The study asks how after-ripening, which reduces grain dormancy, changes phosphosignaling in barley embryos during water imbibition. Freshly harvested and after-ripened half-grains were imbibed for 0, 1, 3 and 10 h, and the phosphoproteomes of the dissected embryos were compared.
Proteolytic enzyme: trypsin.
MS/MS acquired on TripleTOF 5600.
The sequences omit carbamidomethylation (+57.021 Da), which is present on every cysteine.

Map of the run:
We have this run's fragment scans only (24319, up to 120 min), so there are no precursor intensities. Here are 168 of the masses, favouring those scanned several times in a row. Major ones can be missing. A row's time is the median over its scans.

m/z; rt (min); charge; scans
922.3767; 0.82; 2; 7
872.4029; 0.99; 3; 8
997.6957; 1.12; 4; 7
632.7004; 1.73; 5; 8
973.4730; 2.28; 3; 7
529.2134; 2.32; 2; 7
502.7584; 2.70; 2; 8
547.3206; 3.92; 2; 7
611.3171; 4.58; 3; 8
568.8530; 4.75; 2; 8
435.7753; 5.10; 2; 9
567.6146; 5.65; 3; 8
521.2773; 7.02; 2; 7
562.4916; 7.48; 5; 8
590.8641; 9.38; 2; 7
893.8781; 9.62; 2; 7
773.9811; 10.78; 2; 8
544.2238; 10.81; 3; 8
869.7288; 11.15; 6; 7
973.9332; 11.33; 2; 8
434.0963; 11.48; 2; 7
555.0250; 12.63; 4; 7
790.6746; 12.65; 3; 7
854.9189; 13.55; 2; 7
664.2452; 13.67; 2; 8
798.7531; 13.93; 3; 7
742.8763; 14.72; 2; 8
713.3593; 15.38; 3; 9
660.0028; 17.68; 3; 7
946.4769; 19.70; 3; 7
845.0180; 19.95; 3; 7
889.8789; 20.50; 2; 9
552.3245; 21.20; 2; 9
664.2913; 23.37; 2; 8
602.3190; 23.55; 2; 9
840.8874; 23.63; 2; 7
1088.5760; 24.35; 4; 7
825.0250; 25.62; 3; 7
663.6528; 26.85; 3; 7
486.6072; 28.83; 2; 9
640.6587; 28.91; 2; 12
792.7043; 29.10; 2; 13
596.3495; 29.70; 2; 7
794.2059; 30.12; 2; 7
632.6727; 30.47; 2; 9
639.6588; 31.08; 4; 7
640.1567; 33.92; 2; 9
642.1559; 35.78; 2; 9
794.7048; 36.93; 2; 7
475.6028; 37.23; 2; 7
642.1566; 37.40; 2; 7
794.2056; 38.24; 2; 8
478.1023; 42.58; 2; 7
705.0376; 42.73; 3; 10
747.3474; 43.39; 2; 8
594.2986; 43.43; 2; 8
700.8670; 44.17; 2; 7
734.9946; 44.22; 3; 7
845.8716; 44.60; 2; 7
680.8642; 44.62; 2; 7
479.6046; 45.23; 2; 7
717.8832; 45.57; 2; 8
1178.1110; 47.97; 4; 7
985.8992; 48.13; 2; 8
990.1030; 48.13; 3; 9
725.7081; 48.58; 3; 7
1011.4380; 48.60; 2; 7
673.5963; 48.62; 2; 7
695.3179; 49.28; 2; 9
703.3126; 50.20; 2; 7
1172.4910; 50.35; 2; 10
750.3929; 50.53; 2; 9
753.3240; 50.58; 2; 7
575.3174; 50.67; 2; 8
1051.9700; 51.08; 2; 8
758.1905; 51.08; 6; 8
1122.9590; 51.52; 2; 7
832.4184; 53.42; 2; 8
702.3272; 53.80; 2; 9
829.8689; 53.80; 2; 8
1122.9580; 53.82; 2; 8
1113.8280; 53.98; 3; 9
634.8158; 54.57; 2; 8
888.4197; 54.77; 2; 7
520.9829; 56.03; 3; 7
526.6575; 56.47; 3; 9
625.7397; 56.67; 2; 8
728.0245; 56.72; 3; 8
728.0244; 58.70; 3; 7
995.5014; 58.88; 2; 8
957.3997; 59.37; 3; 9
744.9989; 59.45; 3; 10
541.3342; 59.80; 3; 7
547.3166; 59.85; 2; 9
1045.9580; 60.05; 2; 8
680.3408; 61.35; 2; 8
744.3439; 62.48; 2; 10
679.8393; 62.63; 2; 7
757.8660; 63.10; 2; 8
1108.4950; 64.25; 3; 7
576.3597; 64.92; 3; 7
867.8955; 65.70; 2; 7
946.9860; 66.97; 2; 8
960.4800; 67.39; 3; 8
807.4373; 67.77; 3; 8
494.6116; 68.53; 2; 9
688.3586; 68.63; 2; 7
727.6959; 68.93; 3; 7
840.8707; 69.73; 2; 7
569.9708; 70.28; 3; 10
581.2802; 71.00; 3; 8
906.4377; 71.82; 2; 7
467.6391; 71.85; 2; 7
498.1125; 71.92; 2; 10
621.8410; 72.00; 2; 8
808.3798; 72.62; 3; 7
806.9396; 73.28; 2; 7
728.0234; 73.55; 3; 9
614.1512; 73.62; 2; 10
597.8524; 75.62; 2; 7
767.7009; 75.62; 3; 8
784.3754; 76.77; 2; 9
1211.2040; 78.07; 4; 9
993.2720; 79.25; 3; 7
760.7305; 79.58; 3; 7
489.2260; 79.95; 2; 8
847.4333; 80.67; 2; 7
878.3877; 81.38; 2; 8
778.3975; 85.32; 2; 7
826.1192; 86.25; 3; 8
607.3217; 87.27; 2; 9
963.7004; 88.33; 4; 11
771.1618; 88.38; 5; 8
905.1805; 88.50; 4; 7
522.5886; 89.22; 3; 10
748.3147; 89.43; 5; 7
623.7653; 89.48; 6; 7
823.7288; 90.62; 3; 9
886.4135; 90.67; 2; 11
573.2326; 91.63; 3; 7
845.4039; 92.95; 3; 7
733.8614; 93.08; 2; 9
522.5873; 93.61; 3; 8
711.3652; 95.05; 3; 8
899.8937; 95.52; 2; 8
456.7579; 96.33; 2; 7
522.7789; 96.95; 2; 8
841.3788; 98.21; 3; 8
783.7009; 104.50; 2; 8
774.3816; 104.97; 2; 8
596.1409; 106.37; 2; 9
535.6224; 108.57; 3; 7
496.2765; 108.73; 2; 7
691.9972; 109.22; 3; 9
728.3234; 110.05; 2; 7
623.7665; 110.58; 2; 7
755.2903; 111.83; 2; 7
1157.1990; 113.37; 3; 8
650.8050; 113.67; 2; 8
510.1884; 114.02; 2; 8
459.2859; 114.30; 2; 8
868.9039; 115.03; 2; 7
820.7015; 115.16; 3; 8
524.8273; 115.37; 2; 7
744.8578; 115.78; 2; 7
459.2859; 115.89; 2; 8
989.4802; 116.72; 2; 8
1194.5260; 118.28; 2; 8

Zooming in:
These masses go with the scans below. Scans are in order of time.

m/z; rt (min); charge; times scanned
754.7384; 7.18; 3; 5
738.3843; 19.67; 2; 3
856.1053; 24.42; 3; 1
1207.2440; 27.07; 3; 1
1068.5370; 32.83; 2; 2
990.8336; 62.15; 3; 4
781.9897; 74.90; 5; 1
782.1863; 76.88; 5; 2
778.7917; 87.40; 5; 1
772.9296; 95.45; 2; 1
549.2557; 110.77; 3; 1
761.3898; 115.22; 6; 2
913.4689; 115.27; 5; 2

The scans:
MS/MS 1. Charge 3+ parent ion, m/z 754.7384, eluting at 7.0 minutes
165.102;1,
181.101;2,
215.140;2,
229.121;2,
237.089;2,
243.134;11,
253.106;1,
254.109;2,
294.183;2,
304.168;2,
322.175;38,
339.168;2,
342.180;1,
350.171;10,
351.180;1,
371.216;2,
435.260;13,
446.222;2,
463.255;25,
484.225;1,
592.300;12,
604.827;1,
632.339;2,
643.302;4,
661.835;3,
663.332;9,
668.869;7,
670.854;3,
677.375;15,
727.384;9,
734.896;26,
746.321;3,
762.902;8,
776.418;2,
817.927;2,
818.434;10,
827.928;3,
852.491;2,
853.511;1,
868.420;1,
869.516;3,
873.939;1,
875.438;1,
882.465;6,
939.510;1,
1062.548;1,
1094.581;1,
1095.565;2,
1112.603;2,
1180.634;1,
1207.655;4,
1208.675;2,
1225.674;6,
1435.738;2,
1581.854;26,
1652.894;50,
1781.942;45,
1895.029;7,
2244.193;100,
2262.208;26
Suggested sequence: unknown

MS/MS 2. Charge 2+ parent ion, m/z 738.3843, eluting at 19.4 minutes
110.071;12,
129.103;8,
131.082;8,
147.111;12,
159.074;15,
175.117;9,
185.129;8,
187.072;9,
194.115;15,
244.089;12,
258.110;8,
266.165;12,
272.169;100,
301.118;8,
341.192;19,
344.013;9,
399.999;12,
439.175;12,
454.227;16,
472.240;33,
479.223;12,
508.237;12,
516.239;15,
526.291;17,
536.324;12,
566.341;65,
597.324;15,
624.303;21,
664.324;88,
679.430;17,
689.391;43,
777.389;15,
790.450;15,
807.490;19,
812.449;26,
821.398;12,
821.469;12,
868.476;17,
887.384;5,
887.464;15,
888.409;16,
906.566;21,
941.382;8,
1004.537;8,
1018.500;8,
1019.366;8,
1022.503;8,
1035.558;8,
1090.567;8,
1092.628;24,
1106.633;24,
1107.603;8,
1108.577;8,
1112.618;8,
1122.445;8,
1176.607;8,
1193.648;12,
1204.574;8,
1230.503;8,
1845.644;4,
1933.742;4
Suggested sequence: ALTGEVQLPKS(ph)PR
Posterior probability: 99%
Interpreted peaks:
m/z 272.169: y2
m/z 664.324: y5
m/z 566.341: y5-H3PO4
m/z 689.391: p-H3PO4++
m/z 472.240: b5
m/z 812.449: b8
m/z 1092.628: y10-H3PO4
m/z 1106.633: b11-H3PO4
m/z 906.566: y8-H3PO4
m/z 341.192: y3-H3PO4
m/z 807.490: y7-H3PO4
m/z 679.430: y6-H3PO4
m/z 454.227: b5-H2O
m/z 159.074: int TG
m/z 597.324: y11-H3PO4++
m/z 777.389: y6
m/z 887.464: y7-H2O
m/z 439.175: y3
m/z 1193.648: y11-H3PO4
m/z 175.117: y1
m/z 187.072: int GE
m/z 131.082: int TG-CO
m/z 185.129: b2
m/z 1004.537: y8
m/z 1176.607: a11
m/z 1204.574: b11

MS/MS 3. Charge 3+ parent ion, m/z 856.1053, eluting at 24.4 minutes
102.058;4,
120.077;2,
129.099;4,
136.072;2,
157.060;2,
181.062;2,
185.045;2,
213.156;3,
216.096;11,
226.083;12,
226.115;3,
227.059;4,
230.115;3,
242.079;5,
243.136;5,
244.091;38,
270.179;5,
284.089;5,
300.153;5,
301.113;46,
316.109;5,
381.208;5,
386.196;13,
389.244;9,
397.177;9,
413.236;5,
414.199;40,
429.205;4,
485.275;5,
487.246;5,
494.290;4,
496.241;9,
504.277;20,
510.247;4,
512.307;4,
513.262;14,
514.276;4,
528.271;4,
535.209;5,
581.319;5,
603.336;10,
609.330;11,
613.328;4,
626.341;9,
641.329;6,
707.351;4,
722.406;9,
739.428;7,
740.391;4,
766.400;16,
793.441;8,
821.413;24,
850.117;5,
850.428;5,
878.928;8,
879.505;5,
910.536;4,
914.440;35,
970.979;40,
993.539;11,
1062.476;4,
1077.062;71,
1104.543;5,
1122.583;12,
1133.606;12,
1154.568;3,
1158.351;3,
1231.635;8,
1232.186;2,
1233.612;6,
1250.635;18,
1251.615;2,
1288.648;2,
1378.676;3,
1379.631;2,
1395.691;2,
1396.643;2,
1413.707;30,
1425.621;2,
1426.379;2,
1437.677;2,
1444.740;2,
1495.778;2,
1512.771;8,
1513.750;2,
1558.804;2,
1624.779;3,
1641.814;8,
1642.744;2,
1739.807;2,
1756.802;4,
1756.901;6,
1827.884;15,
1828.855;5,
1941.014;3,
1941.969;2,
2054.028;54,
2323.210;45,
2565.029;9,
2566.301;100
Suggested sequence: NEGLVLLADEVYQENIYVDNKK
Posterior probability: 99%
Interpreted peaks:
m/z 2566.301: p
m/z 1077.062: y18++
m/z 2054.028: y17
m/z 301.113: b3
m/z 2323.210: y20
m/z 414.199: b4
m/z 970.979: y16++
m/z 244.091: b2
m/z 914.440: y15++
m/z 1413.707: y11
m/z 821.413: y13++
m/z 504.277: y4
m/z 1250.635: y10
m/z 766.400: y6
m/z 1827.884: y15
m/z 513.262: b5
m/z 1122.583: y9
m/z 1133.606: y19++
m/z 226.083: b2-H2O
m/z 993.539: y8
m/z 609.330: b6-NH3
m/z 216.096: a2
m/z 603.336: y5
m/z 397.177: b4-NH3
m/z 496.241: b5-NH3
m/z 626.341: b6
m/z 389.244: y3
m/z 722.406: b7-NH3
m/z 1641.814: y13
m/z 878.928: y14++
m/z 793.441: b8-NH3
m/z 1512.771: y12
m/z 739.428: b7
m/z 1233.612: y10-NH3
m/z 300.153: int EGL
m/z 487.246: y4-NH3
m/z 850.117: p-H2O+++
m/z 850.428: p-NH3+++
m/z 284.089: b3-NH3
m/z 879.505: y7
m/z 485.275: a5
m/z 270.179: int GLV
m/z 707.351: y11++
m/z 1624.779: y13-NH3
m/z 1444.740: b13
m/z 1739.807: y14-NH3
m/z 1395.691: y11-H2O

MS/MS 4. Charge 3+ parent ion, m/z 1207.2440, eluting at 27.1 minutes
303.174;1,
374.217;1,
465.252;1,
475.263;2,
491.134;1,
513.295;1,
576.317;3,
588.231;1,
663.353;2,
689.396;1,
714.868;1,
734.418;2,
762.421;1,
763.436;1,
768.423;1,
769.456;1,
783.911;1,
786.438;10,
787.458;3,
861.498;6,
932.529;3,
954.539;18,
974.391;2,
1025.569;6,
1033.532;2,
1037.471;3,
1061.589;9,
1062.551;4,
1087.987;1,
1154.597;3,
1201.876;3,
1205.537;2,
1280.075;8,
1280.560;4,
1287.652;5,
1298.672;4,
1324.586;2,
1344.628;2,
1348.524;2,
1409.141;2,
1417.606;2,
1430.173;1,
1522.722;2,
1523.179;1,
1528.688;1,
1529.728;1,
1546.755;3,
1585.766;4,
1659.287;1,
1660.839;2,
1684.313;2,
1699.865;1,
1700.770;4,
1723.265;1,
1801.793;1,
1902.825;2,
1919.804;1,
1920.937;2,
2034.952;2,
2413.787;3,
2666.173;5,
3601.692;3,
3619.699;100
Suggested sequence: RPPNPTVVAEPEGTTNGTTN(deam)GDDSGEAPAPLTTAQR
Posterior probability: 95%
Interpreted peaks:
m/z 3619.699: p
m/z 954.539: y9
m/z 786.438: y7
m/z 1061.589: b10
m/z 1280.075: y26++
m/z 1025.569: y10
m/z 861.498: b8
m/z 2666.173: b27
m/z 1287.652: b12
m/z 1585.766: y16
m/z 1700.770: y17
m/z 1298.672: y13
m/z 932.529: b9
m/z 576.317: y5
m/z 1037.471: y21++
m/z 1154.597: y11
m/z 1324.586: b27-H2O++
m/z 1660.839: b16
m/z 475.263: y4
m/z 1522.722: b31++
m/z 663.353: b6
m/z 1409.141: b29-NH3++
m/z 2034.952: b20
m/z 465.252: b4
m/z 1087.987: y22++
m/z 768.423: y7-H2O
m/z 303.174: y2
m/z 374.217: y3
m/z 513.295: y10++
m/z 689.396: y6
m/z 714.868: b14-NH3++
m/z 762.421: b7
m/z 1529.728: y31++
m/z 1659.287: b34++
m/z 1699.865: b17-H2O
m/z 1801.793: y18

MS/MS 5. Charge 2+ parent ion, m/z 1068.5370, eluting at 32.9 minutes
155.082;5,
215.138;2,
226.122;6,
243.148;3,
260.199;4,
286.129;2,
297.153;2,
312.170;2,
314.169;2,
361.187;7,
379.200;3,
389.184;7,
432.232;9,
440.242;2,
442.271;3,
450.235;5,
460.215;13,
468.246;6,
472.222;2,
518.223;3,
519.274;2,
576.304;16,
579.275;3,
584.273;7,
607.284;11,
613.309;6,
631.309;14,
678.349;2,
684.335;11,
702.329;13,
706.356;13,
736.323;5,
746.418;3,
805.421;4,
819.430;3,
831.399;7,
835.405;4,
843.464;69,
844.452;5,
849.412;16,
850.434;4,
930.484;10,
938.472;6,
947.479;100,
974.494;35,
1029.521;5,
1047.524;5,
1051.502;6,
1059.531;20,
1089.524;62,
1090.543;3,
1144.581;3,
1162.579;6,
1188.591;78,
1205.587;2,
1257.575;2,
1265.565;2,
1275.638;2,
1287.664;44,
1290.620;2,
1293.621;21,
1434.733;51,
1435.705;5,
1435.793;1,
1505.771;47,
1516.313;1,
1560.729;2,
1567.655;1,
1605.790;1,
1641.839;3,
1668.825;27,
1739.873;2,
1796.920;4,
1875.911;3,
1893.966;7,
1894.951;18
Suggested sequence: ELPGAYAFVVDMPGLGSGDIK
Posterior probability: 99%
Interpreted peaks:
m/z 947.479: y19++
m/z 1188.591: y12
m/z 843.464: y9
m/z 1089.524: y11
m/z 1434.733: y14
m/z 1505.771: y15
m/z 1287.664: y13
m/z 974.494: y10
m/z 1668.825: y16
m/z 1293.621: b12
m/z 1059.531: p-H2O++
m/z 576.304: y6
m/z 849.412: b8
m/z 631.309: b6
m/z 684.335: b7-H2O
m/z 930.484: b9-H2O
m/z 389.184: int PGAY
m/z 831.399: b8-H2O
m/z 1893.966: y19
m/z 1162.579: b11
m/z 468.246: b5
m/z 938.472: y19-H2O++
m/z 613.309: b6-H2O
m/z 1029.521: b10-H2O
m/z 155.082: int PG
m/z 450.235: b5-H2O
m/z 260.199: y2
m/z 1796.920: y18
m/z 379.200: b4-H2O
m/z 746.418: y8
m/z 1144.581: b11-H2O
m/z 1875.911: y19-H2O
m/z 519.274: y5
m/z 1739.873: y17
m/z 215.138: a2

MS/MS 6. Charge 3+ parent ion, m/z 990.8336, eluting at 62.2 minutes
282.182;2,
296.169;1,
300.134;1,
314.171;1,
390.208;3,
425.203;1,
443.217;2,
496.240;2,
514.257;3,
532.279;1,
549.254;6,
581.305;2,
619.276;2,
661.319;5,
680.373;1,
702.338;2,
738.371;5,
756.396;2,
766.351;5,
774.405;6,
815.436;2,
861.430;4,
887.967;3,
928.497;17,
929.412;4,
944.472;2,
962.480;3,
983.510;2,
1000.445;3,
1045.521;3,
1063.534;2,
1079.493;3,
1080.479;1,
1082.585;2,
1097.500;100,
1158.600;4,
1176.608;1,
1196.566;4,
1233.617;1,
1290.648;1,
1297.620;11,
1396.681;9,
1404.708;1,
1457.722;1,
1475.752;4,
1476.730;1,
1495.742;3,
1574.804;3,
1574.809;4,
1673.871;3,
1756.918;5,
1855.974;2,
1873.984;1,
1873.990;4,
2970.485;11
Suggested sequence: EIAEAFLSTTINNAVVTVPAYFNDSQR
Posterior probability: 99%
Interpreted peaks:
m/z 1097.500: y9
m/z 2970.485: p
m/z 1297.620: y11
m/z 1396.681: y12
m/z 774.405: b7
m/z 549.254: y9++
m/z 766.351: y6
m/z 661.319: b6
m/z 1756.918: b17-H2O
m/z 1196.566: y10
m/z 929.412: y7
m/z 1158.600: b11-H2O
m/z 1475.752: b14
m/z 1873.990: b18
m/z 861.430: b8
m/z 1574.804: b15
m/z 1079.493: y9-H2O
m/z 962.480: b9
m/z 390.208: y3
m/z 1495.742: y13
m/z 1000.445: y8
m/z 1045.521: b10-H2O
m/z 514.257: b5
m/z 1673.871: b16
m/z 944.472: b9-H2O
m/z 1855.974: b18-H2O
m/z 443.217: b4
m/z 756.396: b7-H2O
m/z 619.276: y5
m/z 496.240: b5-H2O
m/z 1063.534: b10
m/z 1176.608: b11
m/z 1404.708: b13
m/z 425.203: b4-H2O
m/z 1290.648: b12
m/z 1457.722: b14-H2O
m/z 314.171: b3
m/z 1080.479: y9-NH3

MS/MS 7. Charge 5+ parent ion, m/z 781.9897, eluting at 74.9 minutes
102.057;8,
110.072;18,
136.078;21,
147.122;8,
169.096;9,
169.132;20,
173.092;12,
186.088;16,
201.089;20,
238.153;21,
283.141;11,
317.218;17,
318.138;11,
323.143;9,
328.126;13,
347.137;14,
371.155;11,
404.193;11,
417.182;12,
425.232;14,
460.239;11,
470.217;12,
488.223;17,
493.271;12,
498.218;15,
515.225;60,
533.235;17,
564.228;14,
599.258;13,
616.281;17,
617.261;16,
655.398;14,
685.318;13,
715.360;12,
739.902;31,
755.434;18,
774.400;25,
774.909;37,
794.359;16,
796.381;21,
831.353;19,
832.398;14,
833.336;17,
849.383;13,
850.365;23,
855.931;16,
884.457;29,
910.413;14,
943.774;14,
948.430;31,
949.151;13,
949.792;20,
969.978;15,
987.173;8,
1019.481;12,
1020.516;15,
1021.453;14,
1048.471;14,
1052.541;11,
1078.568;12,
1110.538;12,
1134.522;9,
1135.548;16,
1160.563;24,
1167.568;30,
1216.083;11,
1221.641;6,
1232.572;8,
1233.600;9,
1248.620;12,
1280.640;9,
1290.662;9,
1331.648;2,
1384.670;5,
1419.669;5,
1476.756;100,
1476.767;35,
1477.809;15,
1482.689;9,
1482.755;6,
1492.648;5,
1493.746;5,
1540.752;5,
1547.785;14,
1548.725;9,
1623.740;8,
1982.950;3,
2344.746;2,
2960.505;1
Suggested sequence: EAANFTSQVIIM(ox)NHPGQIGNGYAPVLDCHTSHIAVK
Posterior probability: 90%
Interpreted peaks:
m/z 515.225: b5-H2O
m/z 1476.767: y13
m/z 948.430: b9
m/z 1167.568: y10
m/z 884.457: y16++
m/z 774.400: y14++
m/z 136.078: Y immonium
m/z 201.089: b2
m/z 831.353: b8-H2O
m/z 110.072: H immonium
m/z 755.434: y7
m/z 533.235: b5
m/z 317.218: y3
m/z 616.281: b6-H2O
m/z 617.261: b6-NH3
m/z 855.931: y15++
m/z 969.978: y18++
m/z 1547.785: y14
m/z 849.383: b8
m/z 949.151: y26+++
m/z 173.092: a2
m/z 1110.538: y21-NH3++
m/z 1052.541: y9
m/z 283.141: int PGQ
m/z 404.193: int AANF
m/z 1280.640: y11
m/z 102.057: a1

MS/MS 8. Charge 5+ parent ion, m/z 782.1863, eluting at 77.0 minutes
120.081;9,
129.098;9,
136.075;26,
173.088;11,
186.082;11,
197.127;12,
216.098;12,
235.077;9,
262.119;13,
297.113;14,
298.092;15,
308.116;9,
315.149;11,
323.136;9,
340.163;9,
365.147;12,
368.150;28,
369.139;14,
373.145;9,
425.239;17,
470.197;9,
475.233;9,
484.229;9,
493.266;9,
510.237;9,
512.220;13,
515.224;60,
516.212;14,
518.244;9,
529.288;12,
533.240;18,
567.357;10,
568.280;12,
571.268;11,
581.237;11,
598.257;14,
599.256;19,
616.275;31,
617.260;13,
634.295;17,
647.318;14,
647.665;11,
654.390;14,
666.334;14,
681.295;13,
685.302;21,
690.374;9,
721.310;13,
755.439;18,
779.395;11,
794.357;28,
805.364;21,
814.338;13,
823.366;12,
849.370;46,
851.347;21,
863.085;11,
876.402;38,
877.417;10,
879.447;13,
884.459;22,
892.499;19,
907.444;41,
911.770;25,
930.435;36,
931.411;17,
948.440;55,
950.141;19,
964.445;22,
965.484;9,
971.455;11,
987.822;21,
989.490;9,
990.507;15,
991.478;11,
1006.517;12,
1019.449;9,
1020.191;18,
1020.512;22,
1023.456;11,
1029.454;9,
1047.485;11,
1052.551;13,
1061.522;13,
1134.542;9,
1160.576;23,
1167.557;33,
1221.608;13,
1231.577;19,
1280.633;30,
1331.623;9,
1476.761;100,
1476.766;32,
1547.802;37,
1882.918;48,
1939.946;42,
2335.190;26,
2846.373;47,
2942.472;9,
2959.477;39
Relative to scan 7, the neutral mass is about 0.98 Da heavier. Shared peaks include that scan's b9, y7, y9, y10, y11, y13, y14 and y16++.
Suggested sequence: EAANFTSQVIIM(ox)NHPGQIGN(deam)GYAPVLDCHTSHIAVK
Posterior probability: 60%
Close rivals: EAANFTSQVIIMNHP(ox)GQIGN(deam)GYAPVLDCHTSHIAVK [30%]; EAANFTSQVIIM(ox)NHPGQIGNGYAPVLDCHTSHIAVK selected as M+1 [5%]
Interpreted peaks (top candidate):
m/z 1476.761: y13
m/z 515.224: b5-H2O
m/z 948.440: b9
m/z 1882.918: y17
m/z 2846.373: y26
m/z 849.370: b8
m/z 1939.946: y18
m/z 2959.477: y27
m/z 1547.802: y14
m/z 930.435: b9-H2O
m/z 1167.557: y10
m/z 616.275: b6-H2O
m/z 1280.633: y11
m/z 368.150: b4-H2O
m/z 136.075: Y immonium
m/z 2335.190: y22
m/z 911.770: y25+++
m/z 884.459: y16++
m/z 892.499: y8
m/z 533.240: b5
m/z 1020.191: y28+++
m/z 755.439: y7
m/z 931.411: b9-NH3
m/z 634.295: b6
m/z 425.239: int PVLD
m/z 369.139: b4-NH3
m/z 654.390: y6
m/z 516.212: b5-NH3
m/z 647.318: y18+++
m/z 1052.551: y9
m/z 262.119: int NF
m/z 617.260: b6-NH3
m/z 721.310: b7
m/z 1061.522: b10
m/z 197.127: int PV
m/z 216.098: int SQ
m/z 567.357: y5
m/z 120.081: F immonium
m/z 2942.472: y27-NH3

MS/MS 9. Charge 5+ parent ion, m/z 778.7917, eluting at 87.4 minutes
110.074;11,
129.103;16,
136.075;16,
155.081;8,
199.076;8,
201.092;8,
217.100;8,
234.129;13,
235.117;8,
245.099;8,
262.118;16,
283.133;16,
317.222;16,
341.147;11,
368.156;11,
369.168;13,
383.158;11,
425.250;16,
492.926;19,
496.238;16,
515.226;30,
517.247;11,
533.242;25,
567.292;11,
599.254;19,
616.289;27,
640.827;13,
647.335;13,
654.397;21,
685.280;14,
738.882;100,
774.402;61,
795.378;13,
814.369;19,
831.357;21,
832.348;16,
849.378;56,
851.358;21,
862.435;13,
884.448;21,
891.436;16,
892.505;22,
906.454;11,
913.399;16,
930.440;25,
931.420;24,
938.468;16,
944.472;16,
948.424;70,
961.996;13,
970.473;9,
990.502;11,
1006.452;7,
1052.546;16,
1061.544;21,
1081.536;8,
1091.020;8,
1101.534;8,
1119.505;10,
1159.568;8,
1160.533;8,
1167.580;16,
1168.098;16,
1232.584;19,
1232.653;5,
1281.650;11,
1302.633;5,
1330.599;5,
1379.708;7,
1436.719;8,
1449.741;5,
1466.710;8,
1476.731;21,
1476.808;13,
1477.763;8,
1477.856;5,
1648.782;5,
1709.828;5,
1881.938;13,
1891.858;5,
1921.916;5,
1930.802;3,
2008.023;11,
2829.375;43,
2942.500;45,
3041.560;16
Against scan 7, the neutral mass is about 15.99 Da lighter. Recurring here: that scan's b5, b8, b9, y3, y9, y10, y14++ and y16++.
Suggested sequence: EAANFTSQVIIMNHPGQIGNGYAPVLDCHTSHIAVK
Posterior probability: 90%
Interpreted peaks:
m/z 738.882: y13++
m/z 948.424: b9
m/z 774.402: y14++
m/z 849.378: b8
m/z 2942.500: y27
m/z 2829.375: y26
m/z 515.226: b5-H2O
m/z 533.242: b5
m/z 930.440: b9-H2O
m/z 931.420: b9-NH3
m/z 892.505: y8
m/z 831.357: b8-H2O
m/z 884.448: y16++
m/z 654.397: y6
m/z 1061.544: b10
m/z 492.926: y13+++
m/z 136.075: Y immonium
m/z 832.348: b8-NH3
m/z 1167.580: y10
m/z 129.103: y1-H2O
m/z 317.222: y3
m/z 496.238: int IMNH
m/z 1052.546: y9
m/z 3041.560: y28
m/z 262.118: int NF
m/z 1881.938: y17
m/z 640.827: y11++
m/z 862.435: y24+++
m/z 110.074: H immonium
m/z 368.156: b4-H2O
m/z 567.292: int PGQIGN
m/z 155.081: int PG
m/z 1081.536: b21-H2O++
m/z 1379.708: y12
m/z 1921.916: y18-NH3

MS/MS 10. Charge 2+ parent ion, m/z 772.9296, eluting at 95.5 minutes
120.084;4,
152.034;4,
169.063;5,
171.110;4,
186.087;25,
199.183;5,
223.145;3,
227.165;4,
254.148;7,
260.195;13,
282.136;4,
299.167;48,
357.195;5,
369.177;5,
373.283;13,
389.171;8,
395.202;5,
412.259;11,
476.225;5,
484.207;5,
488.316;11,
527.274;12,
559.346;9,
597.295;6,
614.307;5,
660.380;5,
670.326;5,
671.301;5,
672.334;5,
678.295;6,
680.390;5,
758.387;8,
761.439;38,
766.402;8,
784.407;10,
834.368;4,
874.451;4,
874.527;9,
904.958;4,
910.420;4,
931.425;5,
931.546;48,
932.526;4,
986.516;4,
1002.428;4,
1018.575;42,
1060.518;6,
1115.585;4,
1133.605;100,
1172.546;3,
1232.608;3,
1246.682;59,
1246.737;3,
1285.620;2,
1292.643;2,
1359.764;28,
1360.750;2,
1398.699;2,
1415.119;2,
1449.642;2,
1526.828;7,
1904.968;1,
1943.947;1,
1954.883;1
Suggested sequence: GQLLDSGITTADILK
Posterior probability: 99%
Interpreted peaks:
m/z 1133.605: y11
m/z 1246.682: y12
m/z 931.546: y9
m/z 299.167: b3
m/z 1018.575: y10
m/z 761.439: y7
m/z 1359.764: y13
m/z 186.087: b2
m/z 373.283: y3
m/z 260.195: y2
m/z 527.274: b5
m/z 412.259: b4
m/z 488.316: y4
m/z 784.407: b8
m/z 559.346: y5
m/z 874.527: y8
m/z 766.402: b8-H2O
m/z 597.295: b6-NH3
m/z 680.390: y13++
m/z 169.063: b2-NH3
m/z 614.307: b6
m/z 660.380: y6
m/z 1115.585: y11-H2O
m/z 986.516: b10

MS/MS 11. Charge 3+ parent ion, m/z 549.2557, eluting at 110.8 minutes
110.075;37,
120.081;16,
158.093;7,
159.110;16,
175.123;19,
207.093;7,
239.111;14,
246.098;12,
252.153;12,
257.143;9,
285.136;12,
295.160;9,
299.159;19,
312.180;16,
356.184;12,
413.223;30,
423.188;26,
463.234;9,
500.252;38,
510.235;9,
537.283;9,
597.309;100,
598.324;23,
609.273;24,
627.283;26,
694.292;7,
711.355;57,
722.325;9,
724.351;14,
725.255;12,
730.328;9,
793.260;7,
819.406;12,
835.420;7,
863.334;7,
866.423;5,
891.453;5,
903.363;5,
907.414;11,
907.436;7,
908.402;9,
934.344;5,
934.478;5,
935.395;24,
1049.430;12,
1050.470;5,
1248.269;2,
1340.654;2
Suggested sequence: SVFHSS(ph)PLNPSTHR
Posterior probability: 65%
Close rivals: SVFHS(ph)SPLNPSTHR [30%]
Interpreted peaks (top candidate):
m/z 597.309: y5
m/z 711.355: y6
m/z 500.252: y4
m/z 413.223: y3
m/z 627.283: b6-H3PO4
m/z 935.395: b8
m/z 299.159: y5++
m/z 120.081: F immonium
m/z 159.110: a2
m/z 312.180: y2
m/z 239.111: int TH
m/z 724.351: b7-H3PO4
m/z 1049.430: b9
m/z 285.136: int FH
m/z 356.184: y6++
m/z 725.255: b6
m/z 730.328: y12++
m/z 158.093: y1-NH3

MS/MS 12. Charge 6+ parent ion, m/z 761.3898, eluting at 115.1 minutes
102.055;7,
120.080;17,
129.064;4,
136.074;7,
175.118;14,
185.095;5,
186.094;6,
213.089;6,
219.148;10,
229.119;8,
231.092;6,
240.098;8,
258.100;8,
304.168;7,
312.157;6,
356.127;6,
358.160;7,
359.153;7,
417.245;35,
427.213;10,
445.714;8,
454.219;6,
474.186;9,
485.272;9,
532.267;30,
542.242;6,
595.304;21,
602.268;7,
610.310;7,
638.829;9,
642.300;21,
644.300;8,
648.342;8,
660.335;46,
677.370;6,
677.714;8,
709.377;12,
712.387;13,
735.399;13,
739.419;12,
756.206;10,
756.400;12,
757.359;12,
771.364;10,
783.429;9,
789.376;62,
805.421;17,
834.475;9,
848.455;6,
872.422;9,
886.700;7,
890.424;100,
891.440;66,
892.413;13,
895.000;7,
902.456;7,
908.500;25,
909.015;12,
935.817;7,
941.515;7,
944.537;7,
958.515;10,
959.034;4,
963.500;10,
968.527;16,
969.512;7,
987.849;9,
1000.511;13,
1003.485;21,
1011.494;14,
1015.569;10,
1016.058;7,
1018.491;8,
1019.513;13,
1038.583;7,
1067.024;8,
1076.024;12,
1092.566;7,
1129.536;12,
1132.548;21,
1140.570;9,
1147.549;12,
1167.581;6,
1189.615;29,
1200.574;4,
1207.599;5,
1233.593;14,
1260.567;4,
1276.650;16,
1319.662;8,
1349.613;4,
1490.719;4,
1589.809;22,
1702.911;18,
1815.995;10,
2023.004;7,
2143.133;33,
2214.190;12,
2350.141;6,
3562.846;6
Suggested sequence: RVVEEVANAHGGRVDILVNNAAEQYVRPCITEITEQDLER
Posterior probability: 99%
Interpreted peaks:
m/z 890.424: y7
m/z 789.376: y6
m/z 660.335: y5
m/z 417.245: y3
m/z 2143.133: b20
m/z 532.267: y4
m/z 908.500: b17++
m/z 1589.809: b15
m/z 1132.548: y9
m/z 1702.911: b16
m/z 120.080: b2-NH3++
m/z 805.421: b23+++
m/z 968.527: b9
m/z 1233.593: y10
m/z 1011.494: y16++
m/z 175.118: y1
m/z 712.387: b6
m/z 2214.190: b21
m/z 771.364: y6-H2O
m/z 1815.995: b17
m/z 872.422: y7-H2O
m/z 474.186: int TEQD
m/z 783.429: b7
m/z 1067.024: y17-NH3++
m/z 229.119: int VE
m/z 445.714: y7++
m/z 610.310: b12++
m/z 102.055: E immonium
m/z 136.074: Y immonium
m/z 359.153: int TEQ
m/z 902.456: b25+++
m/z 358.160: int VEE
m/z 2350.141: y19

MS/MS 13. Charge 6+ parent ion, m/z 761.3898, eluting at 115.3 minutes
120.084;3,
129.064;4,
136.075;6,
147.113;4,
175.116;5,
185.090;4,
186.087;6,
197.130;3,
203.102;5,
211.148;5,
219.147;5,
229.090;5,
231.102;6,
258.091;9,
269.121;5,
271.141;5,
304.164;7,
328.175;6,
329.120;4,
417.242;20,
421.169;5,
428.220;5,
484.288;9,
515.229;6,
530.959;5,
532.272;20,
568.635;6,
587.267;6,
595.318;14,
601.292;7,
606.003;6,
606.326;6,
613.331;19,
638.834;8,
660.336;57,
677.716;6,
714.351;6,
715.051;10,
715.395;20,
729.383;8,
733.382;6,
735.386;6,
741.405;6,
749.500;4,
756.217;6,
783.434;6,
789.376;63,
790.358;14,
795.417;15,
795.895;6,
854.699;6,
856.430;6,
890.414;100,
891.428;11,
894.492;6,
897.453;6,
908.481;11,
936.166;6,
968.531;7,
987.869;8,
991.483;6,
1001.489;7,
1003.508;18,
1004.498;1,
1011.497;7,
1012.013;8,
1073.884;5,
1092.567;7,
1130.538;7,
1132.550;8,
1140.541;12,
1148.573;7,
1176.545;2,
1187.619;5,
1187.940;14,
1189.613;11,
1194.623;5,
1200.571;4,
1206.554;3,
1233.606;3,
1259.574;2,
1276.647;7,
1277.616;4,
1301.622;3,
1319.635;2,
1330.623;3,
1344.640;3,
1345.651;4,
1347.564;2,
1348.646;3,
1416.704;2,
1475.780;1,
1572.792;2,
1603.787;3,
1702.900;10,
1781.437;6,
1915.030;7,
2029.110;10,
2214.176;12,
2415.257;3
Same precursor as scan 12 and at about the same time. The peaks in common include that scan's y3, y4, y5, y6, y7, y9, y10 and y16++.
Suggested sequence: RVVEEVANAHGGRVDILVNNAAEQYVRPCITEITEQDLER
Posterior probability: 99%
Interpreted peaks:
m/z 890.414: y7
m/z 789.376: y6
m/z 660.336: y5
m/z 417.242: y3
m/z 532.272: y4
m/z 613.331: b5
m/z 1003.508: y8
m/z 795.417: b15++
m/z 595.318: b5-H2O
m/z 2214.176: b21
m/z 908.481: b17++
m/z 715.051: b20+++
m/z 2029.110: b19
m/z 1702.900: b16
m/z 484.288: b4
m/z 258.091: int PC
m/z 1132.550: y9
m/z 729.383: b14-NH3++
m/z 1011.497: y16++
m/z 304.164: y2
m/z 1915.030: b18
m/z 968.531: b9
m/z 136.075: Y immonium
m/z 606.003: b17+++
m/z 186.087: int AN
m/z 714.351: int PCITEI
m/z 783.434: b7
m/z 175.116: y1
m/z 421.169: int EQY
m/z 1187.619: b32+++
m/z 1233.606: y10
m/z 1603.787: y13
m/z 1572.792: b15-NH3
m/z 1259.574: y21-NH3++

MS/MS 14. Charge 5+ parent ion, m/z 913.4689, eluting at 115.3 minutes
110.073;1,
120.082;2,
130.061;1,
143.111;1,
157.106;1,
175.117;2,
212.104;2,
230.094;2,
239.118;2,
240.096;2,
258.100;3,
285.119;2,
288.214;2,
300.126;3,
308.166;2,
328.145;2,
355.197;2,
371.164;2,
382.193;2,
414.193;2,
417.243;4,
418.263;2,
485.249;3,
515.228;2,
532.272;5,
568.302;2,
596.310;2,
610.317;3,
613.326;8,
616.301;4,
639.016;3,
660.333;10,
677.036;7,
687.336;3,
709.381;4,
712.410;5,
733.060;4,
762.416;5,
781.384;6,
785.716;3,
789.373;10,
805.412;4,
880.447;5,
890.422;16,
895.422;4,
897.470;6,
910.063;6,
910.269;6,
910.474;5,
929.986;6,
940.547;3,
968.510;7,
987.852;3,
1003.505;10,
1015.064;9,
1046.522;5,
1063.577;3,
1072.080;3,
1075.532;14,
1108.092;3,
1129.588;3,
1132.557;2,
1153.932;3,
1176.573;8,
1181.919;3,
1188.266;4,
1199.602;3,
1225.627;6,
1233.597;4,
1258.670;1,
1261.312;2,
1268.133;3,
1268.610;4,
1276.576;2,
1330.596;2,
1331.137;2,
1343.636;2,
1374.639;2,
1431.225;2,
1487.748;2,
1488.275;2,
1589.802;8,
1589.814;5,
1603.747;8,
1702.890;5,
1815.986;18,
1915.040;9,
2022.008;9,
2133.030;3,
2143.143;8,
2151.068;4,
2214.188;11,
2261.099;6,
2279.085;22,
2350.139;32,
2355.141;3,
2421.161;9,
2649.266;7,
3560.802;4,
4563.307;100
Same neutral mass as scan 12, at another charge and at about the same time. The peaks in common include that scan's y3, y4, y5, y6, y7, y9, y10 and y19.
Suggested sequence: RVVEEVANAHGGRVDILVNNAAEQYVRPCITEITEQDLER
Posterior probability: 99%
Interpreted peaks:
m/z 4563.307: p
m/z 2350.139: y19
m/z 2279.085: y18
m/z 1815.986: b17
m/z 890.422: y7
m/z 1075.532: y17++
m/z 2214.188: b21
m/z 660.333: y5
m/z 1003.505: y8
m/z 789.373: y6
m/z 2421.161: y20
m/z 1915.040: b18
m/z 1015.064: b19++
m/z 2022.008: y16
m/z 613.326: b5
m/z 1603.747: y13
m/z 2143.143: b20
m/z 2649.266: y22
m/z 968.510: b9
m/z 677.036: b19+++
m/z 910.063: p-NH3^5
m/z 929.986: y15++
m/z 910.269: p-NH3^5 13C
m/z 897.470: b8
m/z 2261.099: y18-H2O
m/z 712.410: b6
m/z 1589.814: b15
m/z 1702.890: b16
m/z 880.447: y14++
m/z 532.272: y4
m/z 762.416: b22+++
m/z 910.474: p-NH3^5 13C2
m/z 3560.802: b32
m/z 417.243: y3
m/z 805.412: b23+++
m/z 1233.597: y10
m/z 1072.080: b20++
m/z 639.016: b18+++
m/z 1063.577: b20-NH3++
m/z 2133.030: y17-NH3
m/z 1268.133: y21++
m/z 610.317: b12++
m/z 175.117: y1
m/z 568.302: b16+++
m/z 596.310: b5-NH3
m/z 1431.225: y24++
m/z 414.193: int RPC
m/z 1487.748: y25++
m/z 1132.557: y9
m/z 110.073: H immonium

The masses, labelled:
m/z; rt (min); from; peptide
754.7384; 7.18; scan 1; unlabelled
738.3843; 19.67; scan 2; ALTGEVQLPKS(ph)PR
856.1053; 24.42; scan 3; NEGLVLLADEVYQENIYVDNKK
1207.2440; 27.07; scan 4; RPPNPTVVAEPEGTTNGTTN(deam)GDDSGEAPAPLTTAQR
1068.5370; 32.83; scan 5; ELPGAYAFVVDMPGLGSGDIK
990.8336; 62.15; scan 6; EIAEAFLSTTINNAVVTVPAYFNDSQR
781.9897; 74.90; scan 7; EAANFTSQVIIM(ox)NHPGQIGNGYAPVLDCHTSHIAVK
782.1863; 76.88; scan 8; EAANFTSQVIIM(ox)NHPGQIGN(deam)GYAPVLDCHTSHIAVK (modification uncertain)
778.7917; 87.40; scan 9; EAANFTSQVIIMNHPGQIGNGYAPVLDCHTSHIAVK
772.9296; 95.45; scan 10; GQLLDSGITTADILK
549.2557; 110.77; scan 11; SVFHSS(ph)PLNPSTHR (site uncertain)
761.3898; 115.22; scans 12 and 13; RVVEEVANAHGGRVDILVNNAAEQYVRPCITEITEQDLER
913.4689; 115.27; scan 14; RVVEEVANAHGGRVDILVNNAAEQYVRPCITEITEQDLER